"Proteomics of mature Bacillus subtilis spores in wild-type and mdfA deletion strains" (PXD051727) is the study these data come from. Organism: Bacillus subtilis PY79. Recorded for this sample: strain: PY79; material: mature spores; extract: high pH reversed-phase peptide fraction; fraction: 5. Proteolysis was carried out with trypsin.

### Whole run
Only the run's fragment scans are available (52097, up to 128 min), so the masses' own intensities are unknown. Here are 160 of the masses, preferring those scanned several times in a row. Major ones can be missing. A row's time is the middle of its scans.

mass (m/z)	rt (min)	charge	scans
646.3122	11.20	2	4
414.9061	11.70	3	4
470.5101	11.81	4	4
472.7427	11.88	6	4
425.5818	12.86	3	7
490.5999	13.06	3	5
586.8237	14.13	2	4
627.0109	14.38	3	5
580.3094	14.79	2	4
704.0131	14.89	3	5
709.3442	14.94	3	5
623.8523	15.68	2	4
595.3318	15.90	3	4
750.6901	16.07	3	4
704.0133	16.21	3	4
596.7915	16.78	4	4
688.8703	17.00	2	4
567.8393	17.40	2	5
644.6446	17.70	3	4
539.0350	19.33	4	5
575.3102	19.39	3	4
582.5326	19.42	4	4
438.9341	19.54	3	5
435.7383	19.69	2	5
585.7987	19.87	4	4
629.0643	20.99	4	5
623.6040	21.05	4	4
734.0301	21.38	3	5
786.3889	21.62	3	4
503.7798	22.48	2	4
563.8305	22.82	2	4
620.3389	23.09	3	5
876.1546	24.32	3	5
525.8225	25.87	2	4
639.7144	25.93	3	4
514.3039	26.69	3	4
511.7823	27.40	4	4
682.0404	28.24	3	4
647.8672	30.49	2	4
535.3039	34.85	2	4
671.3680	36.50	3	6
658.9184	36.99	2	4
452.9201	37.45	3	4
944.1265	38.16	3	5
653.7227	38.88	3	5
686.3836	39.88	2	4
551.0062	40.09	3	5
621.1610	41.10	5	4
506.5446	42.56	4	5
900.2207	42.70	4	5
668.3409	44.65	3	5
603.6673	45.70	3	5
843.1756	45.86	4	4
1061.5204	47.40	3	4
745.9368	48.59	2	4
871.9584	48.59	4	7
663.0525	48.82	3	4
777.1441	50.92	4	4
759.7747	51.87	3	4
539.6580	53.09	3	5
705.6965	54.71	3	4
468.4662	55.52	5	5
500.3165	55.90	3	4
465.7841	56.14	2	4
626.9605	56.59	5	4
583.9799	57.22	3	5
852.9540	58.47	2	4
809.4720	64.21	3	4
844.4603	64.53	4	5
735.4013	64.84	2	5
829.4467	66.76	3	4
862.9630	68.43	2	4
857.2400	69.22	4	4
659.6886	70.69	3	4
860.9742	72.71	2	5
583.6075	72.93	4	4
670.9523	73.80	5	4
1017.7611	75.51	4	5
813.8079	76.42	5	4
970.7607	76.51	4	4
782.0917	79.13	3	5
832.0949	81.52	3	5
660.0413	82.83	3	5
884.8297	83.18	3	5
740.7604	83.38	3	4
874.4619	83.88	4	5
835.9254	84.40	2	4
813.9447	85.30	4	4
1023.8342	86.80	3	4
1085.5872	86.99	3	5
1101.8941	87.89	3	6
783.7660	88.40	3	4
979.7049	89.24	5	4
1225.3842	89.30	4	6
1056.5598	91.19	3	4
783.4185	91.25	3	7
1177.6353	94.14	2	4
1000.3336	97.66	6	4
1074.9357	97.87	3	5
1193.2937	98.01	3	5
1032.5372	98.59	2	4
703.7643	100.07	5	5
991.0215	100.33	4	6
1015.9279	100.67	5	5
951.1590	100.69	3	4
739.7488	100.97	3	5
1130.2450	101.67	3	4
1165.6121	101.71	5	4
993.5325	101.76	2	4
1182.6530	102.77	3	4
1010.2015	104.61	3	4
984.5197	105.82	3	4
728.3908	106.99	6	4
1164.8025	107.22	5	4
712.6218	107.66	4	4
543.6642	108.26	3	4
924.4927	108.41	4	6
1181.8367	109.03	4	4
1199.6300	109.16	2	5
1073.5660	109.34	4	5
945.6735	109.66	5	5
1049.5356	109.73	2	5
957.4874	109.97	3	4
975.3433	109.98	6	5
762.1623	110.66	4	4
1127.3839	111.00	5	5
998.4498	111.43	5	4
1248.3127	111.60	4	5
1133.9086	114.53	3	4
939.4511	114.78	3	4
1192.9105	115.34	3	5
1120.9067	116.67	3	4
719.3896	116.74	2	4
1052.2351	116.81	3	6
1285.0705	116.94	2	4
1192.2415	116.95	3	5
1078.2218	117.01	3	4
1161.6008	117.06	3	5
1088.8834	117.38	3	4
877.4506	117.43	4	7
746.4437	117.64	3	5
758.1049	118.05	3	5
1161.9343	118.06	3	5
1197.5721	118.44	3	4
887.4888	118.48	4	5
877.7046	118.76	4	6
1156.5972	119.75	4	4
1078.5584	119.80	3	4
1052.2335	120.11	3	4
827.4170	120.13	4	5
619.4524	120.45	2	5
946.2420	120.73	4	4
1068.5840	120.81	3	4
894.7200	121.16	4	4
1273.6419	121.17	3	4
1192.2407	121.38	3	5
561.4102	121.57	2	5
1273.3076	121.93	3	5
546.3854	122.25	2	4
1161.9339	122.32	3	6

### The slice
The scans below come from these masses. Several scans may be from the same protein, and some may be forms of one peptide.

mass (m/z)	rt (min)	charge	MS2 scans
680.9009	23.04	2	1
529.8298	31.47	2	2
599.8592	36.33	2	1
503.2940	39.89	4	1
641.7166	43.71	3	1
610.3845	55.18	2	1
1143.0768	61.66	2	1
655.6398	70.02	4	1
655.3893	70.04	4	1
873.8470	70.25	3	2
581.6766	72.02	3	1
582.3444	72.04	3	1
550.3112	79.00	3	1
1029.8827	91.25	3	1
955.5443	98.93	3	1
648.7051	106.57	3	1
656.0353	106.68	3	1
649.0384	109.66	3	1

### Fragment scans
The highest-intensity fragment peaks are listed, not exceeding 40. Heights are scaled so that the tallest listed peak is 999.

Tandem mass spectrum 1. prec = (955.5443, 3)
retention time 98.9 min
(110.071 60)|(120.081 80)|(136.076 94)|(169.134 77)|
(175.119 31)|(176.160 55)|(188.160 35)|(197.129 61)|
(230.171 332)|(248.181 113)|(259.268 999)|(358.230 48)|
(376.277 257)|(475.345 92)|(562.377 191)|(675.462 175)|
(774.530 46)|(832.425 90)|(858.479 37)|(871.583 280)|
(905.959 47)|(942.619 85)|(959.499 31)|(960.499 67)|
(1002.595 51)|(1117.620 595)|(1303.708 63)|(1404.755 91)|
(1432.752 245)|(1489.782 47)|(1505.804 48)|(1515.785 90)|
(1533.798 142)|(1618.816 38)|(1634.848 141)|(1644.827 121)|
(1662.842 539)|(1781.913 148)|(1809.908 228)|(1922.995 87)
Annotation: 376.277 is y_1; 475.345 is y_2; 562.377 is y_3; 675.462 is y_4; 774.530 is y_5; 871.583 is y_6; 942.619 is y_7; 358.230 is b_1; 1002.595 is b_5; 1117.620 is b_6; 1303.708 is b_7; 1432.752 is b_8; 1533.798 is b_9; 1662.842 is b_10; 1809.908 is b_11; 1922.995 is b_12; 1515.785 is b_9-H2O; 1644.827 is b_10-H2O; 1404.755 is a_8; 1505.804 is a_9; 1634.848 is a_10; 1781.913 is a_11; 169.134 is int PV-CO; 197.129 is int PV; 120.081 is F immonium; 230.171 is whole tag
Top hit: [+229.1629]-QASK[+229.1629]EDWETEFLAPVLSVK[+229.1629]
Estimated confidence: 90%
Source protein: Gamma-glutamyl phosphate reductase (proA, P39821)

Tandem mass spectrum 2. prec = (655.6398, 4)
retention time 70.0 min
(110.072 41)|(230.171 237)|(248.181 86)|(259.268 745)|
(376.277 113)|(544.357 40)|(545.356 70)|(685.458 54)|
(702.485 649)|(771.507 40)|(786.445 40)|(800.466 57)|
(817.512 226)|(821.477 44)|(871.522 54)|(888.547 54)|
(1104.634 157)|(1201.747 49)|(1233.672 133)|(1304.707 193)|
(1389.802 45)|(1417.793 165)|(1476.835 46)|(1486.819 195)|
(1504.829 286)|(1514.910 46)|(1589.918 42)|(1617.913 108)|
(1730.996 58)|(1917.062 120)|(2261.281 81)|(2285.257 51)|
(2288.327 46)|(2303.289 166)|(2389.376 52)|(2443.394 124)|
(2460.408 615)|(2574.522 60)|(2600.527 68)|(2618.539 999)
Annotation: 376.277 is y_1; 702.485 is y_4; 817.512 is y_5; 888.547 is y_6; 1201.747 is y_9; 1514.910 is y_12; 2288.327 is y_17; 1104.634 is b_6; 1233.672 is b_7; 1304.707 is b_8; 1417.793 is b_9; 1504.829 is b_10; 1617.913 is b_11; 1730.996 is b_12; 1917.062 is b_14; 685.458 is y_4-NH3; 871.522 is y_6-NH3; 1486.819 is b_10-H2O; 1389.802 is a_9; 1476.835 is a_10; 1589.918 is a_11; 2618.539 is precursor; 230.171 is whole tag
Top hit: [+229.1629]-TTAEK[+229.1629]DEALSLIAN[+0.9840]GLRK[+229.1629] picked at isotope +1
Estimated confidence: 90%
Source protein: Gamma-glutamyl phosphate reductase (proA, P39821)

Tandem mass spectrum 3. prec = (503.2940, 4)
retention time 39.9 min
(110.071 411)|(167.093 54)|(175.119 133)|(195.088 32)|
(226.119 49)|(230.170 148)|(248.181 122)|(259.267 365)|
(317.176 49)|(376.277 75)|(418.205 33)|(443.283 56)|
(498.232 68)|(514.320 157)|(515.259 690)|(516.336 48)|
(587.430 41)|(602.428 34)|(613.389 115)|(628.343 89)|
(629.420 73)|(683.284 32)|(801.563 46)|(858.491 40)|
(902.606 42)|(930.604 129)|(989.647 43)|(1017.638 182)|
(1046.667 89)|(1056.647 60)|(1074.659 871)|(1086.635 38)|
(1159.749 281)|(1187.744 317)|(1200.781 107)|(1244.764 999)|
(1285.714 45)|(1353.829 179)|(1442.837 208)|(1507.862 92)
Annotation: 175.119 is y_1; 418.205 is y_3; 515.259 is y_4; 628.343 is y_5; 587.430 is b_1; 801.563 is b_3; 930.604 is b_4; 1017.638 is b_5; 1074.659 is b_6; 1187.744 is b_7; 1244.764 is b_8; 498.232 is y_4-NH3; 1056.647 is b_6-H2O; 902.606 is a_4; 989.647 is a_5; 1046.667 is a_6; 1159.749 is a_7; 167.093 is int GH-CO; 195.088 is int GH; 226.119 is int PQ; 110.071 is H immonium; 230.170 is whole tag
Top hit: [+229.1629]-K[+229.1629]ITESGIGHIPQDR picked at isotope +1
Estimated confidence: 99%
Source protein: Guanosine import ATP-binding protein NupO (nupO, O05253)

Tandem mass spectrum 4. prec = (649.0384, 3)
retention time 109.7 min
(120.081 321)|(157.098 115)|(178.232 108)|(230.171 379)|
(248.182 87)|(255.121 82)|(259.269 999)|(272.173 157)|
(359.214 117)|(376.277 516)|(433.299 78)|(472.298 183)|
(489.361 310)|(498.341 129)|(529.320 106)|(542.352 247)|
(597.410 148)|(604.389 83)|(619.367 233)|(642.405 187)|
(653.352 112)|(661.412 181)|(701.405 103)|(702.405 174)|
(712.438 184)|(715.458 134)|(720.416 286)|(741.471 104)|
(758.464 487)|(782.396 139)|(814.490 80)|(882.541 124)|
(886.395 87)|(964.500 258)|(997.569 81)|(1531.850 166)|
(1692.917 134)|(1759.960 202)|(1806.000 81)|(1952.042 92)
Annotation: 272.173 is y_2; 498.341 is y_4; 597.410 is y_5; 712.438 is y_6; 882.541 is y_8; 997.569 is y_9; 359.214 is b_1; 472.298 is b_2; 619.367 is b_3; 720.416 is b_4; 702.405 is b_4-H2O; 120.081 is F immonium; 230.171 is whole tag
Top hit: [+229.1629]-ELFTLNDGLDVLIPR picked at isotope +1
Estimated confidence: 95%
Source protein: Gamma-glutamyl phosphate reductase (proA, P39821)

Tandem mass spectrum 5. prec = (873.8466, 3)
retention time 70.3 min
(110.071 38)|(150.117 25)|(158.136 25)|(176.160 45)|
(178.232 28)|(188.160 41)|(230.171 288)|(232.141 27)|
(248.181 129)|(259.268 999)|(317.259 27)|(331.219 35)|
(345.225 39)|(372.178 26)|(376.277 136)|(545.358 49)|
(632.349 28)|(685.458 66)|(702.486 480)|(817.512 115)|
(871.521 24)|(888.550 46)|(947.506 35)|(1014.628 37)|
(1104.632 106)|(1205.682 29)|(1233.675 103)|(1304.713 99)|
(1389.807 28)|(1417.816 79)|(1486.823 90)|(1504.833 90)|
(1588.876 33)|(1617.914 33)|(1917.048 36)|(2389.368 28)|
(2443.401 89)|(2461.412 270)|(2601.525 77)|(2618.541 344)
Annotation: 376.277 is y_1; 702.486 is y_4; 817.512 is y_5; 888.550 is y_6; 331.219 is b_1; 632.349 is b_4; 1104.632 is b_6; 1233.675 is b_7; 1304.713 is b_8; 1504.833 is b_10; 1617.914 is b_11; 1917.048 is b_14; 685.458 is y_4-NH3; 871.521 is y_6-NH3; 1486.823 is b_10-H2O; 1205.682 is a_7; 2618.541 is precursor; 230.171 is whole tag
Top hit: [+229.1629]-TTAEK[+229.1629]DEALSLIAN[+0.9840]GLRK[+229.1629] picked at isotope +1
Estimated confidence: 90%
Source protein: Gamma-glutamyl phosphate reductase (proA, P39821)

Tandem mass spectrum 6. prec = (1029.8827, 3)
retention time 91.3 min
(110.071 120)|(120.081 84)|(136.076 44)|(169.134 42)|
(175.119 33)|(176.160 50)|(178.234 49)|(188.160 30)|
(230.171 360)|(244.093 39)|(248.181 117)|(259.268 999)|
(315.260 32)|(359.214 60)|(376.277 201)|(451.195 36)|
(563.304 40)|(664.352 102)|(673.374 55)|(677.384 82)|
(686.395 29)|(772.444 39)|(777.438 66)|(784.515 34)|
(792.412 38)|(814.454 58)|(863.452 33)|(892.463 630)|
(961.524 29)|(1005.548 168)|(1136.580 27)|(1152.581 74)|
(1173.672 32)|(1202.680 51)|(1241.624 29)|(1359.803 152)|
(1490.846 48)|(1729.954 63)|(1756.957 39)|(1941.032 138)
Annotation: 376.277 is y_1; 784.515 is y_5; 563.304 is b_3; 1241.624 is b_9; 1152.581 is b_19++; 110.071 is H immonium; 120.081 is F immonium; 230.171 is whole tag
Top hit: [+229.1629]-GFESITFTEHAPLPPSFTDPTPLK[+229.1629]
Estimated confidence: 50%
Source protein: Histidinol-phosphatase (hisK, O34411), if the peptide is right

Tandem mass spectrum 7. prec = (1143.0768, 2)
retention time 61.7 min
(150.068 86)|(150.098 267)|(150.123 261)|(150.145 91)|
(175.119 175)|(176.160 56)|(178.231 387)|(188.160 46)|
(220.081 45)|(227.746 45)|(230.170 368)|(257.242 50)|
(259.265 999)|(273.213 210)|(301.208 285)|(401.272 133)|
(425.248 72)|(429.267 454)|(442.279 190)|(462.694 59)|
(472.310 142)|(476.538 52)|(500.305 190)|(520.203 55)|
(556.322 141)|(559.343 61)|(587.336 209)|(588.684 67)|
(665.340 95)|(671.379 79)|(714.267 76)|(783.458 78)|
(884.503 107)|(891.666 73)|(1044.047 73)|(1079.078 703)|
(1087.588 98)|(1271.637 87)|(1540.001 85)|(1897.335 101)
Annotation: none made
Top hit: none found

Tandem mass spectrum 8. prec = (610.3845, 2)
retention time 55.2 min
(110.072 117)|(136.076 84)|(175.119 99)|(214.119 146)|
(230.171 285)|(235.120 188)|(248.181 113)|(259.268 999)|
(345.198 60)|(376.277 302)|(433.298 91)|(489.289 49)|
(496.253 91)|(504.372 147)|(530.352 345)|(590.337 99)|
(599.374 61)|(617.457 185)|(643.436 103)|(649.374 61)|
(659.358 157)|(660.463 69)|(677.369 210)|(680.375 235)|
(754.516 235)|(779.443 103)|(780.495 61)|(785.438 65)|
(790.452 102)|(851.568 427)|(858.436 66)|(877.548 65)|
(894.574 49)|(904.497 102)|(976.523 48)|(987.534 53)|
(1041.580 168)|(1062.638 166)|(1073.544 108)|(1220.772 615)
Annotation: none made
Top hit: unassigned
Part of the spectrum fits: [+229.1629]-LQAGGESSNIIPGK[+229.1629], charge 3, m/z 610.36; its peaks: 376.277 is y_1; 433.298 is y_2; 530.352 is y_3; 599.374 is b_4; 643.436 is y_4; 785.438 is b_6; 1073.544 is b_9

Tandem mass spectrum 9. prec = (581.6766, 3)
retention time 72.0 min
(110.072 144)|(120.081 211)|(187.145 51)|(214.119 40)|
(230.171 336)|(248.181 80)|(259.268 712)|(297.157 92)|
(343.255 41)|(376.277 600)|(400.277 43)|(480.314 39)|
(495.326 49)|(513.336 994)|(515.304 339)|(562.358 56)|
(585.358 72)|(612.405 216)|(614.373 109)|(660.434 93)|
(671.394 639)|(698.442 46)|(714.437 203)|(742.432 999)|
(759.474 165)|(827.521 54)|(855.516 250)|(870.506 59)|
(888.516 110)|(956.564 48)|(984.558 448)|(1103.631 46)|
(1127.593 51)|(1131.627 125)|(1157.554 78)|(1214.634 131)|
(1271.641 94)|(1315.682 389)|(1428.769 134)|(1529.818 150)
Annotation: 376.277 is y_1; 513.336 is y_2; 612.405 is y_3; 759.474 is y_4; 888.516 is y_5; 400.277 is b_2; 515.304 is b_3; 614.373 is b_4; 671.394 is b_5; 742.432 is b_6; 855.516 is b_7; 984.558 is b_8; 1131.627 is b_9; 495.326 is y_2-H2O; 870.506 is y_5-H2O; 714.437 is a_6; 827.521 is a_7; 956.564 is a_8; 1103.631 is a_9; 110.072 is H immonium; 120.081 is F immonium; 230.171 is whole tag
Top hit: [+229.1629]-GLDVGAIEFVHK[+229.1629]
Estimated confidence: 99%
Source protein: Guanosine import ATP-binding protein NupO (nupO, O05253)

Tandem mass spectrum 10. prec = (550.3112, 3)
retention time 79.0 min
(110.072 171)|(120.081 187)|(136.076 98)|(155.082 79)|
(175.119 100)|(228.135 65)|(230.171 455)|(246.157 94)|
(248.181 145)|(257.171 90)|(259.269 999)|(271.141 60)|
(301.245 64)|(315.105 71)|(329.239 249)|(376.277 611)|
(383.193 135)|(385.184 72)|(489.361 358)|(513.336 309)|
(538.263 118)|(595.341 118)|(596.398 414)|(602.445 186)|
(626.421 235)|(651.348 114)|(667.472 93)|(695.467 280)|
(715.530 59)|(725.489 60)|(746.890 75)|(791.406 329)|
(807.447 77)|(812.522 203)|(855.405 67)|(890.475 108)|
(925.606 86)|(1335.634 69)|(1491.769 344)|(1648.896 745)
Annotation: 175.119 is y_1; 246.157 is y_2; 538.263 is y_4; 651.348 is y_5; 855.405 is y_7; 329.239 is b_1; 596.398 is b_4; 695.467 is b_5; 791.406 is y_7-CH4SO; 890.475 is y_8-CH4SO; 301.245 is a_1; 667.472 is a_5; 136.076 is Y immonium; 230.171 is whole tag
Top hit: [+229.1629]-VPLGVVGM[+15.9949]IYEAR
Estimated confidence: 99%
Source protein: Gamma-glutamyl phosphate reductase (proA, P39821)

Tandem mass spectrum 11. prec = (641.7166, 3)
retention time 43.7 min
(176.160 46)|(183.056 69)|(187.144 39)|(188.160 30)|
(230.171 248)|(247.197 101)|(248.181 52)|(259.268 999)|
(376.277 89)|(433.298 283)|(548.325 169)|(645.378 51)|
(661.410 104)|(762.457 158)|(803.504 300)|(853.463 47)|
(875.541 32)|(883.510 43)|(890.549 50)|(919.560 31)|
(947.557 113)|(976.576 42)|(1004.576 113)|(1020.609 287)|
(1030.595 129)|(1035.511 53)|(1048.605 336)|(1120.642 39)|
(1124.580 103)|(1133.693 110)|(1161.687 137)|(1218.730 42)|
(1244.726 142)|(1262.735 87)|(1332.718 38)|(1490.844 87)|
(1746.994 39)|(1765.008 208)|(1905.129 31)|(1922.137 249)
Annotation: 376.277 is y_1; 433.298 is y_2; 548.325 is y_3; 661.410 is y_4; 762.457 is y_5; 875.541 is y_6; 1120.642 is y_9; 803.504 is b_3; 947.557 is b_5; 1048.605 is b_6; 1161.687 is b_7; 1262.735 is b_8; 1490.844 is b_10; 1030.595 is b_6-H2O; 1244.726 is b_8-H2O; 919.560 is a_5; 1020.609 is a_6; 1133.693 is a_7; 230.171 is whole tag
Top hit: [+229.1629]-K[+229.1629]TDSGTITLN[+0.9840]GK[+229.1629]
Estimated confidence: 99%
Source protein: Guanosine import ATP-binding protein NupO (nupO, O05253)

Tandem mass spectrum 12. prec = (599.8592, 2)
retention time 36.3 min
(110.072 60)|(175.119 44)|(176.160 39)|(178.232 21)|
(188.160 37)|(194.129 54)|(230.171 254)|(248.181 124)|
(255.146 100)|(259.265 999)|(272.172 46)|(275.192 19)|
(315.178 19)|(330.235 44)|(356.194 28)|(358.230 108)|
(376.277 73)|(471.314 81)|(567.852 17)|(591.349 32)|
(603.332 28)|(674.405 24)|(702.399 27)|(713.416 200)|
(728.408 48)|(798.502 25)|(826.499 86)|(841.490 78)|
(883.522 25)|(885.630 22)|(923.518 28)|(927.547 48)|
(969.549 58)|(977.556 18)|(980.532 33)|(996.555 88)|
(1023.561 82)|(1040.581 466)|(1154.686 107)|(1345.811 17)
Annotation: 175.119 is y_1; 272.172 is y_2; 728.408 is y_6; 841.490 is y_7; 358.230 is b_1; 471.314 is b_2; 713.416 is b_4; 826.499 is b_5; 927.547 is b_6; 255.146 is y_2-NH3; 356.194 is y_3-NH3; 330.235 is a_1; 798.502 is a_5; 591.349 is precursor-NH3++; 230.171 is whole tag
Top hit: [+229.1629]-QIQNLTPR
Estimated confidence: 99%
Source protein: Guanosine import ATP-binding protein NupO (nupO, O05253)

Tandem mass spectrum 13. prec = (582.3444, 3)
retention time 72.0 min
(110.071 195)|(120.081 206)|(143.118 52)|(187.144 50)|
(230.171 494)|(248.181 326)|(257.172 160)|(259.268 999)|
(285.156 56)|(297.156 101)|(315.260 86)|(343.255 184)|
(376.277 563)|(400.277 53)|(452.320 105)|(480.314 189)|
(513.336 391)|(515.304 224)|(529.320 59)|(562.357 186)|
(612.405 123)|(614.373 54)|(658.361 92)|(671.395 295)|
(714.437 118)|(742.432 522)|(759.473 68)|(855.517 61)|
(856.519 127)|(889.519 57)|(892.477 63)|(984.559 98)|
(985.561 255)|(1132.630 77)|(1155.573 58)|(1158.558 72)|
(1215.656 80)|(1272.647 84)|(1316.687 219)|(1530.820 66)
Annotation: 376.277 is y_1; 513.336 is y_2; 257.172 is y_2++; 612.405 is y_3; 759.473 is y_4; 400.277 is b_2; 515.304 is b_3; 614.373 is b_4; 671.395 is b_5; 742.432 is b_6; 855.517 is b_7; 984.559 is b_8; 714.437 is a_6; 110.071 is H immonium; 120.081 is F immonium; 230.171 is whole tag; 856.519 is b_7 M+1; 985.561 is b_8 M+1
Top hit: [+229.1629]-GLDVGAIEFVHK[+229.1629] picked at isotope +2
Estimated confidence: 98%
Source protein: Guanosine import ATP-binding protein NupO (nupO, O05253)

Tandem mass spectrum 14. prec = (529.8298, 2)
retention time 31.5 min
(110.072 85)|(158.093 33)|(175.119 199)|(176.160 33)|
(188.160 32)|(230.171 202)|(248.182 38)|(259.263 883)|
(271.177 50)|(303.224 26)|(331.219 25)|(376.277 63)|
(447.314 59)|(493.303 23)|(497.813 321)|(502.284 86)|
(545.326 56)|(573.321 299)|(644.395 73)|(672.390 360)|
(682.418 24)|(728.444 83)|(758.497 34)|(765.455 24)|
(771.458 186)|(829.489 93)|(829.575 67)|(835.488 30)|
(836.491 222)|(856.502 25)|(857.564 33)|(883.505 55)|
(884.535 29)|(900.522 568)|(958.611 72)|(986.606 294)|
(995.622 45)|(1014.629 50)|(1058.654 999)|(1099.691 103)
Annotation: 175.119 is y_1; 728.444 is y_7; 331.219 is b_1; 502.284 is b_3; 573.321 is b_4; 672.390 is b_5; 771.458 is b_6; 884.535 is b_7; 158.093 is y_1-NH3; 271.177 is y_2-NH3; 303.224 is a_1; 545.326 is a_4; 644.395 is a_5; 1058.654 is precursor; 230.171 is whole tag
Top hit: [+229.1629]-TGNAVVLR
Estimated confidence: 99%
Source protein: Gamma-glutamyl phosphate reductase (proA, P39821)

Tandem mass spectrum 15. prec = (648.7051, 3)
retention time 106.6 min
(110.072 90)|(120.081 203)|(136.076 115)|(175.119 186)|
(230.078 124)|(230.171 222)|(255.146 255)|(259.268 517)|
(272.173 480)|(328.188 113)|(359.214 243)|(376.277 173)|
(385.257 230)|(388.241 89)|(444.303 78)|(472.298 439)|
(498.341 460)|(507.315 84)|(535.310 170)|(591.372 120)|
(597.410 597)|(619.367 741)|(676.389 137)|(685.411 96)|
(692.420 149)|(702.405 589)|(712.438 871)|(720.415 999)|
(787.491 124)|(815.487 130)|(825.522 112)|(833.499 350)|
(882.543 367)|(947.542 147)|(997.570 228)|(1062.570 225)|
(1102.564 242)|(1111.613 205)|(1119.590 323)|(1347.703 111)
Annotation: 175.119 is y_1; 272.173 is y_2; 385.257 is y_3; 498.341 is y_4; 597.410 is y_5; 712.438 is y_6; 825.522 is y_7; 882.543 is y_8; 997.570 is y_9; 1111.613 is y_10; 359.214 is b_1; 472.298 is b_2; 619.367 is b_3; 720.415 is b_4; 833.499 is b_5; 947.542 is b_6; 1062.570 is b_7; 1119.590 is b_8; 1347.703 is b_10; 255.146 is y_2-NH3; 702.405 is b_4-H2O; 815.487 is b_5-H2O; 1102.564 is b_8-NH3; 444.303 is a_2; 591.372 is a_3; 692.420 is a_4; 230.078 is int ND; 328.188 is int LDV; 120.081 is F immonium; 230.171 is whole tag
Top hit: [+229.1629]-ELFTLNDGLDVLIPR
Estimated confidence: 99%
Source protein: Gamma-glutamyl phosphate reductase (proA, P39821)

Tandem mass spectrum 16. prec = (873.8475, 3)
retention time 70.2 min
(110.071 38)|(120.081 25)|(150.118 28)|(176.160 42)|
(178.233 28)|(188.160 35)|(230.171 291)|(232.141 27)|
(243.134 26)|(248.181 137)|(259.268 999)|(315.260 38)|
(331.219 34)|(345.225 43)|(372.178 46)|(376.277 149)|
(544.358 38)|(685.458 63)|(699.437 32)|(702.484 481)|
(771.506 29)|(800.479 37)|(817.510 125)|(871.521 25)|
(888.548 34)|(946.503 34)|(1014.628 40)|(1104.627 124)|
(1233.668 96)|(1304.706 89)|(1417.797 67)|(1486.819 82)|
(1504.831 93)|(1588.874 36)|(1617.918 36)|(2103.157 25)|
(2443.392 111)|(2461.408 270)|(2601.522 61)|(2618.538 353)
Annotation: 376.277 is y_1; 702.484 is y_4; 817.510 is y_5; 888.548 is y_6; 331.219 is b_1; 1104.627 is b_6; 1233.668 is b_7; 1304.706 is b_8; 1417.797 is b_9; 1504.831 is b_10; 1617.918 is b_11; 685.458 is y_4-NH3; 800.479 is y_5-NH3; 871.521 is y_6-NH3; 1486.819 is b_10-H2O; 2618.538 is precursor; 230.171 is whole tag
Top hit: [+229.1629]-TTAEK[+229.1629]DEALSLIAN[+0.9840]GLRK[+229.1629] picked at isotope +1
Estimated confidence: 90%
Source protein: Gamma-glutamyl phosphate reductase (proA, P39821)

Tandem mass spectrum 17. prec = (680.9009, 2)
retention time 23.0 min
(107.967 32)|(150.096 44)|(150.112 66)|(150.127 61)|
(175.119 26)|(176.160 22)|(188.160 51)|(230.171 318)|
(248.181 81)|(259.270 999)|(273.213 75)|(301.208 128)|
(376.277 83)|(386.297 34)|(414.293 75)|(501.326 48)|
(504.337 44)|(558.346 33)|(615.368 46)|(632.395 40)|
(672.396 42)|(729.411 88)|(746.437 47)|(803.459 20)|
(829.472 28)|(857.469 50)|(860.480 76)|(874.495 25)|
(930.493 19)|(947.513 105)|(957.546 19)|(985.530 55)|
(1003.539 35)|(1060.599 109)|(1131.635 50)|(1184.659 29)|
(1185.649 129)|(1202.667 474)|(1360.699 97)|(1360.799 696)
Annotation: 376.277 is y_1; 504.337 is y_2; 632.395 is y_3; 746.437 is y_4; 803.459 is y_5; 860.480 is y_6; 947.513 is y_7; 1060.599 is y_8; 301.208 is b_1; 414.293 is b_2; 501.326 is b_3; 558.346 is b_4; 615.368 is b_5; 729.411 is b_6; 857.469 is b_7; 985.530 is b_8; 930.493 is y_7-NH3; 273.213 is a_1; 386.297 is a_2; 829.472 is a_7; 672.396 is precursor-NH3++; 1360.799 is precursor; 230.171 is whole tag
Top hit: [+229.1629]-ALSGGNQQK[+229.1629]
Estimated confidence: 99%
Source protein: Guanosine import ATP-binding protein NupO (nupO, O05253)

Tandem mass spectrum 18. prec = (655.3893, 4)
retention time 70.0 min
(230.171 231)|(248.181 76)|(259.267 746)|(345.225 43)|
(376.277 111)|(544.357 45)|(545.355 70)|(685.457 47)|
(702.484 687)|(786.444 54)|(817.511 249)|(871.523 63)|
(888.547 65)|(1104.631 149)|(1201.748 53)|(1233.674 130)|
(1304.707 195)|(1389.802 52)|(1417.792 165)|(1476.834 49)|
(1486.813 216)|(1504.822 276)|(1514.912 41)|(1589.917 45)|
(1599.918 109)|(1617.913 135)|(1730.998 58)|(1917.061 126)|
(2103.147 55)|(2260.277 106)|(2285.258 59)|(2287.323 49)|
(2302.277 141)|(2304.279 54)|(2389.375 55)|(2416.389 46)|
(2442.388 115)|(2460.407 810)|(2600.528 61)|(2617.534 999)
Annotation: 376.277 is y_1; 702.484 is y_4; 817.511 is y_5; 888.547 is y_6; 1201.748 is y_9; 1514.912 is y_12; 1104.631 is b_6; 1233.674 is b_7; 1304.707 is b_8; 1417.792 is b_9; 1504.822 is b_10; 1617.913 is b_11; 1730.998 is b_12; 1917.061 is b_14; 685.457 is y_4-NH3; 871.523 is y_6-NH3; 1486.813 is b_10-H2O; 1389.802 is a_9; 1476.834 is a_10; 1589.917 is a_11; 230.171 is whole tag
Top hit: [+229.1629]-TTAEK[+229.1629]DEALSLIAN[+0.9840]GLRK[+229.1629]
Estimated confidence: 99%
Source protein: Gamma-glutamyl phosphate reductase (proA, P39821)

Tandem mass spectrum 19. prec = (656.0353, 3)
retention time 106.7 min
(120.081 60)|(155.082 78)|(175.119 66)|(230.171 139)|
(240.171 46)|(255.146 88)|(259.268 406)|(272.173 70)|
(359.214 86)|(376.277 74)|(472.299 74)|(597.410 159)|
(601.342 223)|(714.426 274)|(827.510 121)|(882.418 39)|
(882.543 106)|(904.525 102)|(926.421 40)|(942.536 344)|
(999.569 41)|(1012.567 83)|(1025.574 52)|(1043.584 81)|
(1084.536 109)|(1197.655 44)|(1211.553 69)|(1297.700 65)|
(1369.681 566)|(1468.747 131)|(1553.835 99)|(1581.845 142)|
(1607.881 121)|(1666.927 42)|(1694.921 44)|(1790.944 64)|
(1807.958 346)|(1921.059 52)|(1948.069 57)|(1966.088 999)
Against scan 15, the neutral mass is about 21.99 Da heavier. Recurring here: that scan's b_1, b_2, y_1, y_2, y_5 and y_8. Moved by the same mass: that scan's b_10 to 1369.681.
Annotation: 175.119 is y_1; 272.173 is y_2; 597.410 is y_5; 882.543 is y_8; 1607.881 is y_14; 359.214 is b_1; 472.299 is b_2; 1369.681 is b_10; 1468.747 is b_11; 1581.845 is b_12; 1694.921 is b_13; 255.146 is y_2-NH3; 1553.835 is a_12; 1666.927 is a_13; 1966.088 is precursor; 120.081 is F immonium; 230.171 is whole tag
Top hit: [+229.1629]-ELFTLNDGLDVLIPR plus a sodium ion in place of a proton (+21.982 Da), site not determined
Estimated confidence: 90%
Source protein: Gamma-glutamyl phosphate reductase (proA, P39821)

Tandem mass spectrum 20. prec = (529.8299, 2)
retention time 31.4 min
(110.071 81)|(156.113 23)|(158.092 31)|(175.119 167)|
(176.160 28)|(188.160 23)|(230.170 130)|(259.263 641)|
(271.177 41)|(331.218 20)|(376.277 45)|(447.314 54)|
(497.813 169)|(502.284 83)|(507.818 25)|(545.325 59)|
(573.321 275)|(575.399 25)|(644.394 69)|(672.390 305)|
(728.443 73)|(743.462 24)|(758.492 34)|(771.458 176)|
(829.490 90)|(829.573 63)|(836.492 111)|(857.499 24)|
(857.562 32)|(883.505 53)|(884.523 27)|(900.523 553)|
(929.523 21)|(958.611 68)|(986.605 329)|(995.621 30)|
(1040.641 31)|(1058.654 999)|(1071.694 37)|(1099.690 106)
The same precursor as scan 14 and at about the same time. Shared peaks include that scan's b_1, b_3, b_4, b_5, b_6, y_1 and y_7.
Annotation: 175.119 is y_1; 728.443 is y_7; 331.218 is b_1; 502.284 is b_3; 573.321 is b_4; 672.390 is b_5; 771.458 is b_6; 158.092 is y_1-NH3; 271.177 is y_2-NH3; 545.325 is a_4; 644.394 is a_5; 743.462 is a_6; 1058.654 is precursor; 230.170 is whole tag
Top hit: [+229.1629]-TGNAVVLR
Estimated confidence: 99%
Source protein: Gamma-glutamyl phosphate reductase (proA, P39821)

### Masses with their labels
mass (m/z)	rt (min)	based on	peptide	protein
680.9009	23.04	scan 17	[+229.1629]-ALSGGNQQK[+229.1629]	nupO
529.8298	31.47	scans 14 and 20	[+229.1629]-TGNAVVLR	proA
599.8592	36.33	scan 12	[+229.1629]-QIQNLTPR	nupO
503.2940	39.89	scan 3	[+229.1629]-K[+229.1629]ITESGIGHIPQDR picked at isotope +1	nupO
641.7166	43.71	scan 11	[+229.1629]-K[+229.1629]TDSGTITLN[+0.9840]GK[+229.1629]	nupO
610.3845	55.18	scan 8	unlabelled	-
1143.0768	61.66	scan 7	unlabelled	-
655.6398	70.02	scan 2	[+229.1629]-TTAEK[+229.1629]DEALSLIAN[+0.9840]GLRK[+229.1629] picked at isotope +1	proA
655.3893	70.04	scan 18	[+229.1629]-TTAEK[+229.1629]DEALSLIAN[+0.9840]GLRK[+229.1629]	proA
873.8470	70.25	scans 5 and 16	[+229.1629]-TTAEK[+229.1629]DEALSLIAN[+0.9840]GLRK[+229.1629] picked at isotope +1	proA
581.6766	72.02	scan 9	[+229.1629]-GLDVGAIEFVHK[+229.1629]	nupO
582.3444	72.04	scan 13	[+229.1629]-GLDVGAIEFVHK[+229.1629] picked at isotope +2	nupO
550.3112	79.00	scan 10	[+229.1629]-VPLGVVGM[+15.9949]IYEAR	proA
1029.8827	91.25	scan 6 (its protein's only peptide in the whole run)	[+229.1629]-GFESITFTEHAPLPPSFTDPTPLK[+229.1629] (only a guess)	hisK, if the peptide is right (rests on one peptide)
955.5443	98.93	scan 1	[+229.1629]-QASK[+229.1629]EDWETEFLAPVLSVK[+229.1629]	proA
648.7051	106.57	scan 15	[+229.1629]-ELFTLNDGLDVLIPR	proA
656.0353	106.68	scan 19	[+229.1629]-ELFTLNDGLDVLIPR, carrying a sodium ion in place of a proton (+21.982 Da) at an undetermined site	proA
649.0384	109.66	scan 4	[+229.1629]-ELFTLNDGLDVLIPR picked at isotope +1	proA

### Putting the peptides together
- Scans 1, 2, 4, 5, 10, 14, 15, 16, 18, 19 and 20: 5 peptides of Gamma-glutamyl phosphate reductase (proA, P39821). These scans cover residues 22-39, 112-124, 138-145, 188-202 and 301-319 of its 415 residues.
- Scans 3, 9, 11, 12, 13 and 17: 5 peptides of Guanosine import ATP-binding protein NupO (nupO, O05253). These scans cover residues 308-341, 401-409 and 431-442 of its 510 residues.